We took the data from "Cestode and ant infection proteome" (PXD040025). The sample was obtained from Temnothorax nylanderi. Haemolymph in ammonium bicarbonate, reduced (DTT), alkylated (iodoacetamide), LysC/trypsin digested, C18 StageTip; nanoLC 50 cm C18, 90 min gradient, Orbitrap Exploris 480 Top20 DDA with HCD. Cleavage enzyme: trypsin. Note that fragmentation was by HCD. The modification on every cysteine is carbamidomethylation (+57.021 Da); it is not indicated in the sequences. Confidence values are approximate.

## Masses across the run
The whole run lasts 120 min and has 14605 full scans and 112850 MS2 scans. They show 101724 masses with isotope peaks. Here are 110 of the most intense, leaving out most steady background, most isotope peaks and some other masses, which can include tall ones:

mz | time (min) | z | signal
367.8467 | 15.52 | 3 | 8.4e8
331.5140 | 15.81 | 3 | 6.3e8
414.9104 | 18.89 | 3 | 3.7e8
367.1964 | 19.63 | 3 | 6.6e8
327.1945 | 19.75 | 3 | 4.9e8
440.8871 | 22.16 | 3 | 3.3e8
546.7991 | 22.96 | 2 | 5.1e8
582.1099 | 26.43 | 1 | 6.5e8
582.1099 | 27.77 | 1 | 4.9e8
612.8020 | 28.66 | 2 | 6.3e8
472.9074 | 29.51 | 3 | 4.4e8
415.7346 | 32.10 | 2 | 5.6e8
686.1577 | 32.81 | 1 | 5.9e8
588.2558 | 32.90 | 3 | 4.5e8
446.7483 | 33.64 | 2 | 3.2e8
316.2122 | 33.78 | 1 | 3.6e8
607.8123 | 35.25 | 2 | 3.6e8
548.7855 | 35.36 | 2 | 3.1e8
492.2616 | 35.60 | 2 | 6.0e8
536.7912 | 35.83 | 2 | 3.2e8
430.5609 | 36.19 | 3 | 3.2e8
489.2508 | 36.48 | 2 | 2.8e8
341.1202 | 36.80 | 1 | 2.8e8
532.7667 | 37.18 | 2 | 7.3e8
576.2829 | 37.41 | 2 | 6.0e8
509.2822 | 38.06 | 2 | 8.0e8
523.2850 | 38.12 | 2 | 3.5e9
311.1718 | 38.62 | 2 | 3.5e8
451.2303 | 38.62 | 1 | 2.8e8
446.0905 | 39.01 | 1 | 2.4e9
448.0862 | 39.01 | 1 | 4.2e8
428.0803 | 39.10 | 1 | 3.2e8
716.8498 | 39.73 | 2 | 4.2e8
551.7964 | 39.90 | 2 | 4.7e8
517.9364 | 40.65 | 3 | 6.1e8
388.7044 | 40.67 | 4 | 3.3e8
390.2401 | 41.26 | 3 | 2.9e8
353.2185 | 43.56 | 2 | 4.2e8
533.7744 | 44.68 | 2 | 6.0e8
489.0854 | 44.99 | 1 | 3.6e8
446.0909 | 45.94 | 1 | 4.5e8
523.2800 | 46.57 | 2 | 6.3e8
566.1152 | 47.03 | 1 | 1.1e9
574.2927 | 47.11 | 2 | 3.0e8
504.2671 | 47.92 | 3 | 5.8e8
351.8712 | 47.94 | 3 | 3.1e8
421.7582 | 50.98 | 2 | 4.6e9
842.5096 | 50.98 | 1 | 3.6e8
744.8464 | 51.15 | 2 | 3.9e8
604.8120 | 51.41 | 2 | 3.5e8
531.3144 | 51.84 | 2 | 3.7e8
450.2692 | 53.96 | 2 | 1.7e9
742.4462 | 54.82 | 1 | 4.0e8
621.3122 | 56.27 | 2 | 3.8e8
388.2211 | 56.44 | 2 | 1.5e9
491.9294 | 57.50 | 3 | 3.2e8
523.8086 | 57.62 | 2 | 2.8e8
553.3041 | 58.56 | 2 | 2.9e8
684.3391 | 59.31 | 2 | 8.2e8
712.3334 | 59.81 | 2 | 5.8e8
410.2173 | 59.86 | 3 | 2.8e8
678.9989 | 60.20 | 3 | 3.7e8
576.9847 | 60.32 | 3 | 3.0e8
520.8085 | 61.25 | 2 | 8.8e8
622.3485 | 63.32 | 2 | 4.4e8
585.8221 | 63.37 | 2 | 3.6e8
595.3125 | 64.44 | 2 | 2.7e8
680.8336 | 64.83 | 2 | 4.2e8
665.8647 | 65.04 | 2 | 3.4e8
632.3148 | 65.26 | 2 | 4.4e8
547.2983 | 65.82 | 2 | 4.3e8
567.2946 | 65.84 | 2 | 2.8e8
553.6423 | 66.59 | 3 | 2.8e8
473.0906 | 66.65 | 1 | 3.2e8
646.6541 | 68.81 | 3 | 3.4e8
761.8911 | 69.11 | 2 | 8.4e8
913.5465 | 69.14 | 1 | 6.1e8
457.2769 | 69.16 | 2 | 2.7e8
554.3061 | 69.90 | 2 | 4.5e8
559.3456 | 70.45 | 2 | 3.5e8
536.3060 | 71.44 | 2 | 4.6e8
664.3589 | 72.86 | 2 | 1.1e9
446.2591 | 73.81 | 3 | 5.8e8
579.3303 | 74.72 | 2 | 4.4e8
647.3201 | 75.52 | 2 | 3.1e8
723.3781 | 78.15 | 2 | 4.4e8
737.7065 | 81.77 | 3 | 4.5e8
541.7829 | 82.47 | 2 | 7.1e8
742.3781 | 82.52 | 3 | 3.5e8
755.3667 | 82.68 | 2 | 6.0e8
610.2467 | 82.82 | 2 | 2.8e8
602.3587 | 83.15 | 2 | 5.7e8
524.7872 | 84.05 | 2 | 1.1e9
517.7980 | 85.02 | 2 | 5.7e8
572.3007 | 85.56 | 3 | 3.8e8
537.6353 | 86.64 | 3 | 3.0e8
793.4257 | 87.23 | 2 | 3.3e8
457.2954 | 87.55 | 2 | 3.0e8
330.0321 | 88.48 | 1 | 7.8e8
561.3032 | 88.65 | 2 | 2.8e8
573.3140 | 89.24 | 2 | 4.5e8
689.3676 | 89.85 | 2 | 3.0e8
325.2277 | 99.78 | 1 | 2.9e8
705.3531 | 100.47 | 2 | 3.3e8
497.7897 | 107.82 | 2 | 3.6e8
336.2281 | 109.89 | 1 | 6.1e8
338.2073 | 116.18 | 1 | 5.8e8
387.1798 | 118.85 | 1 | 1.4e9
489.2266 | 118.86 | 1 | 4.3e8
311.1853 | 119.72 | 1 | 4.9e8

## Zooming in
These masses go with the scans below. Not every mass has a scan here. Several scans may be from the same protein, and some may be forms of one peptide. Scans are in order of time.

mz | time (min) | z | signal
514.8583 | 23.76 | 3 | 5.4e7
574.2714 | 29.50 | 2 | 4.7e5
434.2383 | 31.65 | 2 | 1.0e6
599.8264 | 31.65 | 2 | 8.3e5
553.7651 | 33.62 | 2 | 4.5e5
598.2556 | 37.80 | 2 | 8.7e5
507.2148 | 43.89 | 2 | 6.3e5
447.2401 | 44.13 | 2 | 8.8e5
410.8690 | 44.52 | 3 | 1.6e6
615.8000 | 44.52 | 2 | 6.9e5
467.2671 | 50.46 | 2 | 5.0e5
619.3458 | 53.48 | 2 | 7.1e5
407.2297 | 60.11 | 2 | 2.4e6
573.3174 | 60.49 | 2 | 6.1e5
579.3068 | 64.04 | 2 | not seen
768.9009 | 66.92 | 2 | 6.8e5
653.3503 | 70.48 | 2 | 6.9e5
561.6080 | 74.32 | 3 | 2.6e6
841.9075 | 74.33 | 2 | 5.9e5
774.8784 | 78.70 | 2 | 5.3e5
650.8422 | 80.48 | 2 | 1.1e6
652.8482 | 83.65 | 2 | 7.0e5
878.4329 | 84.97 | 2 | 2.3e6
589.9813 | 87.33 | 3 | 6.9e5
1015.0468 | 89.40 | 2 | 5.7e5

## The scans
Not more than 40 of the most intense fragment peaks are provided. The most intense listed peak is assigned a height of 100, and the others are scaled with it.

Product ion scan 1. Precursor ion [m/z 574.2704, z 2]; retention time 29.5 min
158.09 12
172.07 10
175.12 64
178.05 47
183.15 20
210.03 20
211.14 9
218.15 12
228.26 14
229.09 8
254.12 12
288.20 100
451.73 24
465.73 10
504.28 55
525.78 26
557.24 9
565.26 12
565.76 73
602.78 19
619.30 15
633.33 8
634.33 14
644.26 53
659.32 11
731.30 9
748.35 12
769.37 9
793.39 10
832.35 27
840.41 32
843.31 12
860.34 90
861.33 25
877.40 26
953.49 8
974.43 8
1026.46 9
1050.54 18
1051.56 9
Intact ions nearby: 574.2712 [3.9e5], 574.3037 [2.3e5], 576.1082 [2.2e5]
Fragment annotation:
504.28 y4
619.30 y5
748.35 y6
877.40 y7
644.26 b5
254.12 b2-17
565.26 p-18^2+
565.76 p-17^2+
Proposed peptide: RNEEDNDKK (98%)
From: Histidine decarboxylase (LOC112453173, A0A6J1PJR6, Temnothorax curvispinosus)

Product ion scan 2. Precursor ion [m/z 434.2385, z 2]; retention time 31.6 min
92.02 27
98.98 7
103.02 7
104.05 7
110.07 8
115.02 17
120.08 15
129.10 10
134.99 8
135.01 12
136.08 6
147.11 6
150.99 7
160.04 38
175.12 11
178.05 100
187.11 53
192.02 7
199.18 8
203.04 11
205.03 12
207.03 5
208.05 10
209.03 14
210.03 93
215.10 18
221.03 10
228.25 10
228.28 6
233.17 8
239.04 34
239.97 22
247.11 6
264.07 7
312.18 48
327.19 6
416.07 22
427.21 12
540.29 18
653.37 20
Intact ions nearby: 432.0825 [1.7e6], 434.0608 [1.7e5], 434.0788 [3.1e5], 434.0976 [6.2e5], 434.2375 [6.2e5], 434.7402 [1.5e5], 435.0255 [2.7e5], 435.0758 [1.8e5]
Fragment annotation:
175.12 y1
312.18 y2
427.21 y3
540.29 y4
653.37 y5
327.19 y5^2+
215.10 b2
187.11 a2
110.07 immonium H
Proposed peptide: DVIIDHR (99%)
From: Vigilin (LOC112459786, A0A6J1QC18, Temnothorax curvispinosus)

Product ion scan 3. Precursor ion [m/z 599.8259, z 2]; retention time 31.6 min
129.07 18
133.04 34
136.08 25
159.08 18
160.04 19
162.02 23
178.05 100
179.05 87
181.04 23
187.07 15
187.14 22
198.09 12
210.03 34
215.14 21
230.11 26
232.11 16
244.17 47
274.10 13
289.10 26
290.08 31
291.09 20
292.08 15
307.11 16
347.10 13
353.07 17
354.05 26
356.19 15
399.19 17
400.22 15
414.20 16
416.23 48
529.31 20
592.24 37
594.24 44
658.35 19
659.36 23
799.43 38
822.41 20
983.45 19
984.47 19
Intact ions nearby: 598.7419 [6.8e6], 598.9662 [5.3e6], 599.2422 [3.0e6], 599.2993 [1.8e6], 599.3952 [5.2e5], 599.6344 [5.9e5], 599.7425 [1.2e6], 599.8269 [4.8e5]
Fragment annotation:
799.43 y8
215.14 b2
400.22 b4
822.41 b8-17
187.14 a2
244.17 a3
Proposed peptide: ITGQPENVAAAK (60%)
From: Vigilin (LOC112459786, A0A6J1QC18, Temnothorax curvispinosus), if the peptide is right

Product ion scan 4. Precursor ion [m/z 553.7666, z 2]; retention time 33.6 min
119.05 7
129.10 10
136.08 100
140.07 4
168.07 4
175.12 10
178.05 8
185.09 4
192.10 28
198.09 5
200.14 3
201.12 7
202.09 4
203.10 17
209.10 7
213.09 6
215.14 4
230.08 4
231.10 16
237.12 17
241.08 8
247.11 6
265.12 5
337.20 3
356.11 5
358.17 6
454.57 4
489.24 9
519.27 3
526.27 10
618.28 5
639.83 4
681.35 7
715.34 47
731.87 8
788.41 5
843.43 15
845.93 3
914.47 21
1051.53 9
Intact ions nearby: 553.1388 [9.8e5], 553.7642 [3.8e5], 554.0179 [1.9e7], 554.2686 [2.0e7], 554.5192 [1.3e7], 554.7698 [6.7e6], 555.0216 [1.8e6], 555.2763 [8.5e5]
Fragment annotation:
175.12 y1
489.24 b4
618.28 b5
201.12 a2
Proposed peptide: IDM[Oxidation]LEANER (35%) / GGSGRSGRGCR (20%)
From: Girdin (LOC112454917, A0A6J1PRE5, Temnothorax curvispinosus), if the peptide is right

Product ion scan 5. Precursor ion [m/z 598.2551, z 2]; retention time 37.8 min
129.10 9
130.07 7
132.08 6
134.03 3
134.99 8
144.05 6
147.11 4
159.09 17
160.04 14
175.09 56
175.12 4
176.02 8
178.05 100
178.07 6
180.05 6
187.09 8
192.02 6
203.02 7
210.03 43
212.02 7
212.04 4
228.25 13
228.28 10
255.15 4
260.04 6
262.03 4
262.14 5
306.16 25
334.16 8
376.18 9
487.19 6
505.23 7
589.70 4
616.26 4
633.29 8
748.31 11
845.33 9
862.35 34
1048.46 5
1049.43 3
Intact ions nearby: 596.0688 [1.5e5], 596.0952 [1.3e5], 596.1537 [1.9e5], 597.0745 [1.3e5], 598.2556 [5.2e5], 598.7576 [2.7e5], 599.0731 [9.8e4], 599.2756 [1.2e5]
Fragment annotation:
147.11 y1
262.14 y2
376.18 y3
505.23 y4
748.31 y6
862.35 y7
334.16 b2
129.10 y1-18
616.26 y5-17
845.33 y7-17
306.16 a2
159.09 immonium W
Proposed peptide: FWNDQENDK (99%)
From: Calreticulin (LOC112457119, A0A6J1Q0W9, Temnothorax curvispinosus)

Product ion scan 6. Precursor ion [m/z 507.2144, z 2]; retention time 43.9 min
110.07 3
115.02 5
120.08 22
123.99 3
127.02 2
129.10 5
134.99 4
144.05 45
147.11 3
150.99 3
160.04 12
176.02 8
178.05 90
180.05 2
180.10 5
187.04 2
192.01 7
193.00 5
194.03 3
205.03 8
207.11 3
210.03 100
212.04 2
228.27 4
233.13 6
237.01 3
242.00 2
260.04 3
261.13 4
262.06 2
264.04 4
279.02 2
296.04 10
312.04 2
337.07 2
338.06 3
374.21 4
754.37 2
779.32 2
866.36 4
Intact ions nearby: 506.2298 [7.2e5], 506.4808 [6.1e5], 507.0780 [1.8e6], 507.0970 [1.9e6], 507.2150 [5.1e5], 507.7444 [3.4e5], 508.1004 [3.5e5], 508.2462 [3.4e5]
Fragment annotation:
147.11 y1
779.32 y6
866.36 y7
129.10 y1-18
207.11 a2
120.08 immonium F
Proposed peptide: FSDDSWEK (90%)
From: Calreticulin (LOC112457119, A0A6J1Q0W9, Temnothorax curvispinosus)

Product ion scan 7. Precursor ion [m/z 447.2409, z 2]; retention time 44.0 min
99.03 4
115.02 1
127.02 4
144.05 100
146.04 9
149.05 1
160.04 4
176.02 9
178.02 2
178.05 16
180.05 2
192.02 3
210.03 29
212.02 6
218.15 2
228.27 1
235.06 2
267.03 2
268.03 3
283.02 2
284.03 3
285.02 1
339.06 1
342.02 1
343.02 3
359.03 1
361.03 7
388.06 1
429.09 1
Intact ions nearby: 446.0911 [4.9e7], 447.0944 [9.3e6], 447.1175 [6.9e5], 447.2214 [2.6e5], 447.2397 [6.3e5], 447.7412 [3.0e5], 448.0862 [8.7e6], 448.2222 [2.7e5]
Fragment annotation: no assignments
Proposed peptide: VNVEFTGK (60%)
From: Vigilin (LOC112459786, A0A6J1QC18, Temnothorax curvispinosus), if the peptide is right

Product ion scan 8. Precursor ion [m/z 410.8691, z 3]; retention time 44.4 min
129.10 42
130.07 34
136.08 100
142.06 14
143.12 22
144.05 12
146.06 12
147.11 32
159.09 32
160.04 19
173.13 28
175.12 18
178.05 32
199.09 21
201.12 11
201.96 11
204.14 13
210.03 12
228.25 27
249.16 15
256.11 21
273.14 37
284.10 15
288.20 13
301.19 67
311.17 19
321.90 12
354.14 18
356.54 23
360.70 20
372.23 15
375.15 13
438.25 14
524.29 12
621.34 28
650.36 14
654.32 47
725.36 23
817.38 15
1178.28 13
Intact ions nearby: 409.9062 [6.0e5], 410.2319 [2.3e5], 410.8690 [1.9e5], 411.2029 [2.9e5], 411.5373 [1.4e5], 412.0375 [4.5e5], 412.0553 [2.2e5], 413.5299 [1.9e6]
Fragment annotation:
147.11 y1
204.14 y2
301.19 y3
438.25 y4
654.32 y6
817.38 y7
129.10 y1-18
284.10 b2-17
273.14 a2
354.14 SEH internal
136.08 immonium Y
159.09 immonium W
Proposed peptide: NWIYSEHPGK (99%)
From: Calreticulin (LOC112457119, A0A6J1Q0W9, Temnothorax curvispinosus)

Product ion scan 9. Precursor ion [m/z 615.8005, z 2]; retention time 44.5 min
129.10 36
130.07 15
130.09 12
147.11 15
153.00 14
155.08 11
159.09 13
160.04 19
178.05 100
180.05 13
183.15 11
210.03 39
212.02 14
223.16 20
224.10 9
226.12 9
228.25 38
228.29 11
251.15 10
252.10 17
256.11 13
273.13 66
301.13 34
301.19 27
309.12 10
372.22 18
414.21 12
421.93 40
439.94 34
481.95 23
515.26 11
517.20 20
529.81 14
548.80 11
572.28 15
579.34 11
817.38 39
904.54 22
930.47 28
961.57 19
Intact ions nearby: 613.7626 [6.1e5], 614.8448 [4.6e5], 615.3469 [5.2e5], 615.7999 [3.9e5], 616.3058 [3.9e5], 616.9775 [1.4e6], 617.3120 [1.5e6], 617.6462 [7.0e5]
The same neutral mass as scan 8, in a different charge state and at about the same time. Recurring here: scan 8's y1, y3 and y7.
Fragment annotation:
147.11 y1
301.19 y3
817.38 y7
930.47 y8
301.13 b2
414.21 b3
129.10 y1-18
130.09 y1-17
273.13 a2
517.20 YSEH internal
159.09 immonium W
Proposed peptide: NWIYSEHPGK (90%)
From: Calreticulin (LOC112457119, A0A6J1Q0W9, Temnothorax curvispinosus)

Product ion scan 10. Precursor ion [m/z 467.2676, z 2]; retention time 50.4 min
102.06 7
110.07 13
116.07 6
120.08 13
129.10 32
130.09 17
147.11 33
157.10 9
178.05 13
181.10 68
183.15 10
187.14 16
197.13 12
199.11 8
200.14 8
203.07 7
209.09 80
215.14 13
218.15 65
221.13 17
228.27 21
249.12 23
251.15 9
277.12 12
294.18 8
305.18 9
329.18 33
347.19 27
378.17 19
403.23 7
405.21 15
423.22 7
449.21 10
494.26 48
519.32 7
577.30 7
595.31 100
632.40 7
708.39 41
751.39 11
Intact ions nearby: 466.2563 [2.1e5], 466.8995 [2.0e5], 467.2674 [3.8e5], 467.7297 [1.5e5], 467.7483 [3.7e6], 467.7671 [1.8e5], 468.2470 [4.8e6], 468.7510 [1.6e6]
Fragment annotation:
147.11 y1
305.18 y3
519.32 y5
632.40 y6
203.07 b2
129.10 y1-18
130.09 y1-17
Proposed peptide: SDVITITGK (90%)
From: Vigilin (LOC112459786, A0A6J1QC18, Temnothorax curvispinosus)

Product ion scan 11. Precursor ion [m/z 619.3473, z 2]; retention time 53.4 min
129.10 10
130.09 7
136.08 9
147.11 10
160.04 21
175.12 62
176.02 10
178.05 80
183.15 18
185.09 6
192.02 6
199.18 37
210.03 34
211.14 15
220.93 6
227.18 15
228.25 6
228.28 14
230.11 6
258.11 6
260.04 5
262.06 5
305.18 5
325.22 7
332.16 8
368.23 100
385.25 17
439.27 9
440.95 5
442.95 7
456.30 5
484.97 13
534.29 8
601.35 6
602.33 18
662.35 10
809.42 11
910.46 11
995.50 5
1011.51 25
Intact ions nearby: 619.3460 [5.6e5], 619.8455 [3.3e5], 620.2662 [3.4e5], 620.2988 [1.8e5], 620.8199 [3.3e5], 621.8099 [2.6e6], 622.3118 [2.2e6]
Fragment annotation:
147.11 y1
305.18 y3
534.29 y5
662.35 y6
809.42 y7
910.46 y8
1011.51 y9
227.18 b2
129.10 y1-18
130.09 y1-17
199.18 a2
Proposed peptide: ILTTFQTQASK (90%)
From: Vigilin (LOC112459786, A0A6J1QC18, Temnothorax curvispinosus)

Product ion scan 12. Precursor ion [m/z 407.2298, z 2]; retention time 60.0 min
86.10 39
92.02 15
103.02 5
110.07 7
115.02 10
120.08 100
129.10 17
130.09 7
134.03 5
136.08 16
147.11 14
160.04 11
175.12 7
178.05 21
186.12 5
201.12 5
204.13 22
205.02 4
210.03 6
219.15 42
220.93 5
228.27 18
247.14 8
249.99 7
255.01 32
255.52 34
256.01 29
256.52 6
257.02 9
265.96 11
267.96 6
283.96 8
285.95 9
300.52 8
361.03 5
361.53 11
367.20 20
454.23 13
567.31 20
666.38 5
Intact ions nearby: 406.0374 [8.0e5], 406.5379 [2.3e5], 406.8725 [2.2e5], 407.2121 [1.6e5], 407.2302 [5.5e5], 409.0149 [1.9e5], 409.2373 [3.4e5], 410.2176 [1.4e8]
Fragment annotation:
147.11 y1
204.13 y2
367.20 y3
454.23 y4
567.31 y5
666.38 y6
247.14 b2
129.10 y1-18
130.09 y1-17
186.12 y2-18
219.15 a2
201.12 LS internal
86.10 immonium L/I
120.08 immonium F
136.08 immonium Y
Proposed peptide: FVLSYGK (99%)
From: Calreticulin (LOC112457119, A0A6J1Q0W9, Temnothorax curvispinosus)

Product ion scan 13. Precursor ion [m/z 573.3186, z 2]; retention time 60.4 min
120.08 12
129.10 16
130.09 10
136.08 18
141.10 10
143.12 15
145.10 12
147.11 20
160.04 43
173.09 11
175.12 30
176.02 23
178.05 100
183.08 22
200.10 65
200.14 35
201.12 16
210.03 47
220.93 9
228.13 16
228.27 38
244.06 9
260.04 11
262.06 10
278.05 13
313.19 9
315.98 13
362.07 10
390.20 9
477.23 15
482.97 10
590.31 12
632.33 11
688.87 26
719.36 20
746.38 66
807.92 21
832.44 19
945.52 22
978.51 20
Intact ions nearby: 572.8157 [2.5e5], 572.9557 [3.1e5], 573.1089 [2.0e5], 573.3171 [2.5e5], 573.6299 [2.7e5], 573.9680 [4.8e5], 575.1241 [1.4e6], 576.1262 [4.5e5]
Fragment annotation:
147.11 y1
390.20 y3
477.23 y4
590.31 y5
719.36 y6
832.44 y7
945.52 y8
200.10 b2
313.19 b3
129.10 y1-18
130.09 y1-17
183.08 b2-17
Proposed peptide: AQLLELSNEK as its M+1 isotope (99%)
From: Vigilin (LOC112459786, A0A6J1QC18, Temnothorax curvispinosus)

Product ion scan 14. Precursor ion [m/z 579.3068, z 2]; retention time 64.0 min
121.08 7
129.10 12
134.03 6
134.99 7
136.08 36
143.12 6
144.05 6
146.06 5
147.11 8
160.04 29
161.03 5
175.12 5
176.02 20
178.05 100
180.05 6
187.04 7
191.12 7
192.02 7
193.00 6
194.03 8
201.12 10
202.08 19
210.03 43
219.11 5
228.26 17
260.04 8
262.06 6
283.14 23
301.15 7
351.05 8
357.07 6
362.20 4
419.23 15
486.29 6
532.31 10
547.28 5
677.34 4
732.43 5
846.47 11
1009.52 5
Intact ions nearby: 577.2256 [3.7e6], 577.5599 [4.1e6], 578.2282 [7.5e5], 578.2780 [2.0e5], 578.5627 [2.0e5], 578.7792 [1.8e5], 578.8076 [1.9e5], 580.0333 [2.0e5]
Fragment annotation:
147.11 y1
362.20 y4
419.23 y5
532.31 y6
732.43 y8
846.47 y9
129.10 y1-18
283.14 a2
136.08 immonium Y
Proposed peptide: FYNSLIGTGGK as its M+1 isotope (98%)
From: Vigilin (LOC112459786, A0A6J1QC18, Temnothorax curvispinosus)

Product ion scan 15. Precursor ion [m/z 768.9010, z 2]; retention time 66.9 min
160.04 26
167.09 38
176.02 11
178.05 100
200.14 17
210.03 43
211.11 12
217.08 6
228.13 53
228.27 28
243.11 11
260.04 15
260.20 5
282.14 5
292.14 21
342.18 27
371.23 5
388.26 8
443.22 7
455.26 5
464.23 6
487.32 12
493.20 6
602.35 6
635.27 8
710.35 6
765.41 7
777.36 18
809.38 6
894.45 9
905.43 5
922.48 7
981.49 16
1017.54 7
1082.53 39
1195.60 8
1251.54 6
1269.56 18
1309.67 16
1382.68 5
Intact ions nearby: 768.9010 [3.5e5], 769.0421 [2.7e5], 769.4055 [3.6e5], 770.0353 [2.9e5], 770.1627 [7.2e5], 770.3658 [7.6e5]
Fragment annotation:
260.20 y2
388.26 y3
487.32 y4
602.35 y5
765.41 y6
894.45 y7
981.49 y8
1082.53 y9
1309.67 y11
228.13 b2
342.18 b3
455.26 b4
371.23 y3-17
710.35 y12-18^2+
211.11 b2-17
200.14 a2
Proposed peptide: VQNITSEYDVQIK (99%)
From: Vigilin (LOC112459786, A0A6J1QC18, Temnothorax curvispinosus)

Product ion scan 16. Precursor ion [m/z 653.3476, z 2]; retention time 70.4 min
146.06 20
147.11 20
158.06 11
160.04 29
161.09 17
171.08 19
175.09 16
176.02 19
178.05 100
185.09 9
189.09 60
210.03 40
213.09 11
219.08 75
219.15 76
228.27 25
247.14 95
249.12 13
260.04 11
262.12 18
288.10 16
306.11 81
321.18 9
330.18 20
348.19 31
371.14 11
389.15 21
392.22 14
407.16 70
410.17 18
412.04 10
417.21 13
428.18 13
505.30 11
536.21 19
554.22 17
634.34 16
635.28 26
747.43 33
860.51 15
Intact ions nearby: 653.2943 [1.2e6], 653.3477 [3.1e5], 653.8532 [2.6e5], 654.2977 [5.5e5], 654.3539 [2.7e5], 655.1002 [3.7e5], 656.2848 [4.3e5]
Fragment annotation:
147.11 y1
321.18 y3
392.22 y4
505.30 y5
634.34 y6
747.43 y7
860.51 y8
213.09 b2-18
428.18 b4-18
Proposed peptide: ETNTIIEIASSK (90%)
From: Vigilin (LOC112459786, A0A6J1QC18, Temnothorax curvispinosus)

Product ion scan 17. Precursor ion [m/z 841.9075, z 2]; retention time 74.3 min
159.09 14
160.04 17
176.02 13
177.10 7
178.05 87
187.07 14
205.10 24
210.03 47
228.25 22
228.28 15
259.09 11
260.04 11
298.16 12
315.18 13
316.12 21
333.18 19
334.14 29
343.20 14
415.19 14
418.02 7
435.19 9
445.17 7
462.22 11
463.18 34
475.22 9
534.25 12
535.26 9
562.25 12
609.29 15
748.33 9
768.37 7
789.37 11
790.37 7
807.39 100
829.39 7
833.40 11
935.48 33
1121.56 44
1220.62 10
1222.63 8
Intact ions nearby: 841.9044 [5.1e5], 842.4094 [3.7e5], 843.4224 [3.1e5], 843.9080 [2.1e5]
Fragment annotation:
333.18 y3
462.22 y4
609.29 y5
807.39 y7
935.48 y8
1121.56 y9
1220.62 y10
768.37 y13^2+
205.10 b2
334.14 b3
463.18 b4
562.25 b5
748.33 b6
789.37 y7-18
790.37 y7-17
445.17 b4-18
177.10 a2
435.19 a4
833.40 p-17^2+
187.07 GE internal
259.09 EE internal
316.12 GEE internal
475.22 PTFE internal
159.09 immonium W
Proposed peptide: FGEEVWKPTFEGEK (99%)
From: Calreticulin (LOC112457119, A0A6J1Q0W9, Temnothorax curvispinosus)

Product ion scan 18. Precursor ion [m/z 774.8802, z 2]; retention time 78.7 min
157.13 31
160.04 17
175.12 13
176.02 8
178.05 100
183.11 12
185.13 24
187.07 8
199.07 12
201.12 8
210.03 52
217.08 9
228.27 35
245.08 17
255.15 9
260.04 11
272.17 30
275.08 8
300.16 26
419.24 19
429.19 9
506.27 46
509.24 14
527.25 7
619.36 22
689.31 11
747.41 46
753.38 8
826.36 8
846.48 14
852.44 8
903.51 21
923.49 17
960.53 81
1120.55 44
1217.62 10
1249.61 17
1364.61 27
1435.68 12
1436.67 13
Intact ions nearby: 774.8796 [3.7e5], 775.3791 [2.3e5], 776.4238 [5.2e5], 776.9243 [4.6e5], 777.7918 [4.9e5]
Fragment annotation:
175.12 y1
272.17 y2
419.24 y3
506.27 y4
619.36 y5
747.41 y6
846.48 y7
903.51 y8
960.53 y9
1120.55 y10
1249.61 y11
1364.61 y12
1435.68 y13
185.13 b2
300.16 b3
429.19 b4
255.15 y2-17
157.13 a2
183.11 IS-18 internal
187.07 AD internal
201.12 IS internal
217.08 DE-28 internal
245.08 DE internal
275.08 CGG internal
Proposed peptide: IADECGGVQISFPR (99%)
From: Vigilin (LOC112459786, A0A6J1QC18, Temnothorax curvispinosus)

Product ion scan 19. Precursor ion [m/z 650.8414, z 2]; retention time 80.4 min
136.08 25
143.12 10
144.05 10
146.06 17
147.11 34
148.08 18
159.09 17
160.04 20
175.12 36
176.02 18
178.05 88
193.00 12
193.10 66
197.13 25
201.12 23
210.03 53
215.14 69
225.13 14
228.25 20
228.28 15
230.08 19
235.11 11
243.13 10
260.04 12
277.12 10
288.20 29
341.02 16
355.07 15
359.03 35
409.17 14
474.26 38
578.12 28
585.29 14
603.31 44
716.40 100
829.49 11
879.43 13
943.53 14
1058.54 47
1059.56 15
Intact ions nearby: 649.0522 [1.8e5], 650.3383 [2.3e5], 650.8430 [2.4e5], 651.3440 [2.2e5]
Fragment annotation:
175.12 y1
288.20 y2
474.26 y4
603.31 y5
716.40 y6
943.53 y8
1058.54 y9
243.13 b2
585.29 b5
225.13 b2-18
215.14 a2
Proposed peptide: EIDNIIEGEIR (99%)
From: Vigilin (LOC112459786, A0A6J1QC18, Temnothorax curvispinosus)

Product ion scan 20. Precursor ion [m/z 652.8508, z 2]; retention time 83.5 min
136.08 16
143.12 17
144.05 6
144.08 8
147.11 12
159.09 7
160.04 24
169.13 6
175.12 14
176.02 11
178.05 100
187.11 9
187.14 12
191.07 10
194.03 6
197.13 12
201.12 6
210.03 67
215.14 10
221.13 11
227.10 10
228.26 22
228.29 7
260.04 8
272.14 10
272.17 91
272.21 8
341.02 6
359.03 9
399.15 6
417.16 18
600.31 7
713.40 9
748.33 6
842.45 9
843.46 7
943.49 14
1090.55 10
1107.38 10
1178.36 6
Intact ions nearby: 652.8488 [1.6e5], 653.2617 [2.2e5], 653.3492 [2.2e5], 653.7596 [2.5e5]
Fragment annotation:
175.12 y1
272.17 y2
600.31 y5
713.40 y6
943.49 y8
1090.55 y9
215.14 b2
197.13 b2-18
187.14 a2
Proposed peptide: LTFTELNVDPR (90%)
From: a variant or close relative of Vigilin (LOC112459786, A0A6J1QC18, Temnothorax curvispinosus)

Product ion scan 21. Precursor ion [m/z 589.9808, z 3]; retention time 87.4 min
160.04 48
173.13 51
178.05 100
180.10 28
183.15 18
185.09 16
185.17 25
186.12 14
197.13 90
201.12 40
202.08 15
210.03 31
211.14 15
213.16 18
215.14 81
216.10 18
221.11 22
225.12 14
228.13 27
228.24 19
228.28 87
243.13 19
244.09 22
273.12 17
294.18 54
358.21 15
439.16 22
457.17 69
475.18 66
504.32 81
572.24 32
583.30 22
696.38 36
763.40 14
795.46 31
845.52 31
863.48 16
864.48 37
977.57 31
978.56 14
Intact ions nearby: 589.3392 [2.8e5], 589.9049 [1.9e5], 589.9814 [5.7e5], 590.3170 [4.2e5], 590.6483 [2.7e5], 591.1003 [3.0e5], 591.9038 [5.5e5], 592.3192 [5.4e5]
Fragment annotation:
294.18 y2
504.32 y4
845.52 y7
763.40 y13^2+
243.13 b2
225.12 b2-18
215.14 a2
358.21 PIF internal
Proposed peptide: ELNESNHVLEVPIFK (55%)
From: Vigilin (LOC112459786, A0A6J1QC18, Temnothorax curvispinosus), if the peptide is right

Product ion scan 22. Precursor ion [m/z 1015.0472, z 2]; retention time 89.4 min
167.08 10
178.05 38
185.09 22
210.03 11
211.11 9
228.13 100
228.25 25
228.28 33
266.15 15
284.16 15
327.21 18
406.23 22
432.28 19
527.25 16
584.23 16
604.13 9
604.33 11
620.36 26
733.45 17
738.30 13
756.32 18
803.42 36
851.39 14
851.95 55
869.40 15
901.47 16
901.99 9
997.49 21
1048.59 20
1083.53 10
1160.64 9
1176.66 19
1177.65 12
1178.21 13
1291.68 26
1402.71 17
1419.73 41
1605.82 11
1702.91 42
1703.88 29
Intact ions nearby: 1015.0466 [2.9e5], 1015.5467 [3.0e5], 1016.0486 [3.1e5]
Fragment annotation:
406.23 y4
620.36 y6
733.45 y7
1048.59 y10
1176.66 y11
1291.68 y12
1419.73 y13
1605.82 y15
803.42 y15^2+
1702.91 y16
851.95 y16^2+
901.47 y17^2+
228.13 b2
327.21 b3
1402.71 y13-17
211.11 b2-17
167.08 PS-18 internal
185.09 PS internal
266.15 VPS-18 internal
284.16 VPS internal
527.25 PSVQD internal
Proposed peptide: INVPSVQDQSDIITITGTK (99%)
From: Vigilin (LOC112459786, A0A6J1QC18, Temnothorax curvispinosus)

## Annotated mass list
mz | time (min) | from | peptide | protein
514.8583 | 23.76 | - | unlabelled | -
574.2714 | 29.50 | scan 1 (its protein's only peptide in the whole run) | RNEEDNDKK | Histidine decarboxylase (A0A6J1PJR6) (rests on one peptide)
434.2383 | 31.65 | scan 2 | DVIIDHR | Vigilin (A0A6J1QC18)
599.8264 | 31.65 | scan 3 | ITGQPENVAAAK (uncertain) | Vigilin (A0A6J1QC18), if the peptide is right
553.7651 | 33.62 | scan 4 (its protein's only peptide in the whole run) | IDM[Oxidation]LEANER (only a guess) | Girdin (A0A6J1PRE5), if the peptide is right (rests on one peptide)
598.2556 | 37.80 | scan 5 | FWNDQENDK | Calreticulin (A0A6J1Q0W9)
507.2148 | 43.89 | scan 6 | FSDDSWEK | Calreticulin (A0A6J1Q0W9)
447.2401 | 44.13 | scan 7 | VNVEFTGK (uncertain) | Vigilin (A0A6J1QC18), if the peptide is right
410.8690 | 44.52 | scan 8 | NWIYSEHPGK | Calreticulin (A0A6J1Q0W9)
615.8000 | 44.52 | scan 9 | NWIYSEHPGK | Calreticulin (A0A6J1Q0W9)
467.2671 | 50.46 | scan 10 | SDVITITGK | Vigilin (A0A6J1QC18)
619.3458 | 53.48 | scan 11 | ILTTFQTQASK | Vigilin (A0A6J1QC18)
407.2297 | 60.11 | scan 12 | FVLSYGK | Calreticulin (A0A6J1Q0W9)
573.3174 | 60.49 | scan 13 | AQLLELSNEK as its M+1 isotope | Vigilin (A0A6J1QC18)
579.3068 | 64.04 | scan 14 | FYNSLIGTGGK as its M+1 isotope | Vigilin (A0A6J1QC18)
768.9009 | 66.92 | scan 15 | VQNITSEYDVQIK | Vigilin (A0A6J1QC18)
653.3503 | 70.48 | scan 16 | ETNTIIEIASSK | Vigilin (A0A6J1QC18)
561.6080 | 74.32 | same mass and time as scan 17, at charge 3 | FGEEVWKPTFEGEK | Calreticulin (A0A6J1Q0W9)
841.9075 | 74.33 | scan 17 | FGEEVWKPTFEGEK | Calreticulin (A0A6J1Q0W9)
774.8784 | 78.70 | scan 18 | IADECGGVQISFPR | Vigilin (A0A6J1QC18)
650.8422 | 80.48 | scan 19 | EIDNIIEGEIR | Vigilin (A0A6J1QC18)
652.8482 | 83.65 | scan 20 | LTFTELNVDPR | a variant or close relative of Vigilin (A0A6J1QC18)
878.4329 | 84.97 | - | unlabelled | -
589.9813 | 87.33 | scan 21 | ELNESNHVLEVPIFK (uncertain) | Vigilin (A0A6J1QC18), if the peptide is right
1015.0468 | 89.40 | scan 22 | INVPSVQDQSDIITITGTK | Vigilin (A0A6J1QC18)

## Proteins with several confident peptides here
- Scans 2, 10, 11, 13, 14, 15, 16, 18, 19, 20 and 22: 11 peptides of Vigilin (LOC112459786, A0A6J1QC18, Temnothorax curvispinosus) or of its close relatives. Scans 3, 7 and 21 may belong here too.
- Scans 5, 6, 8, 9, 12 and 17: 5 peptides of Calreticulin (LOC112457119, A0A6J1Q0W9, Temnothorax curvispinosus). These scans cover residues 26-43, 48-63 and 341-354 of its 404 residues.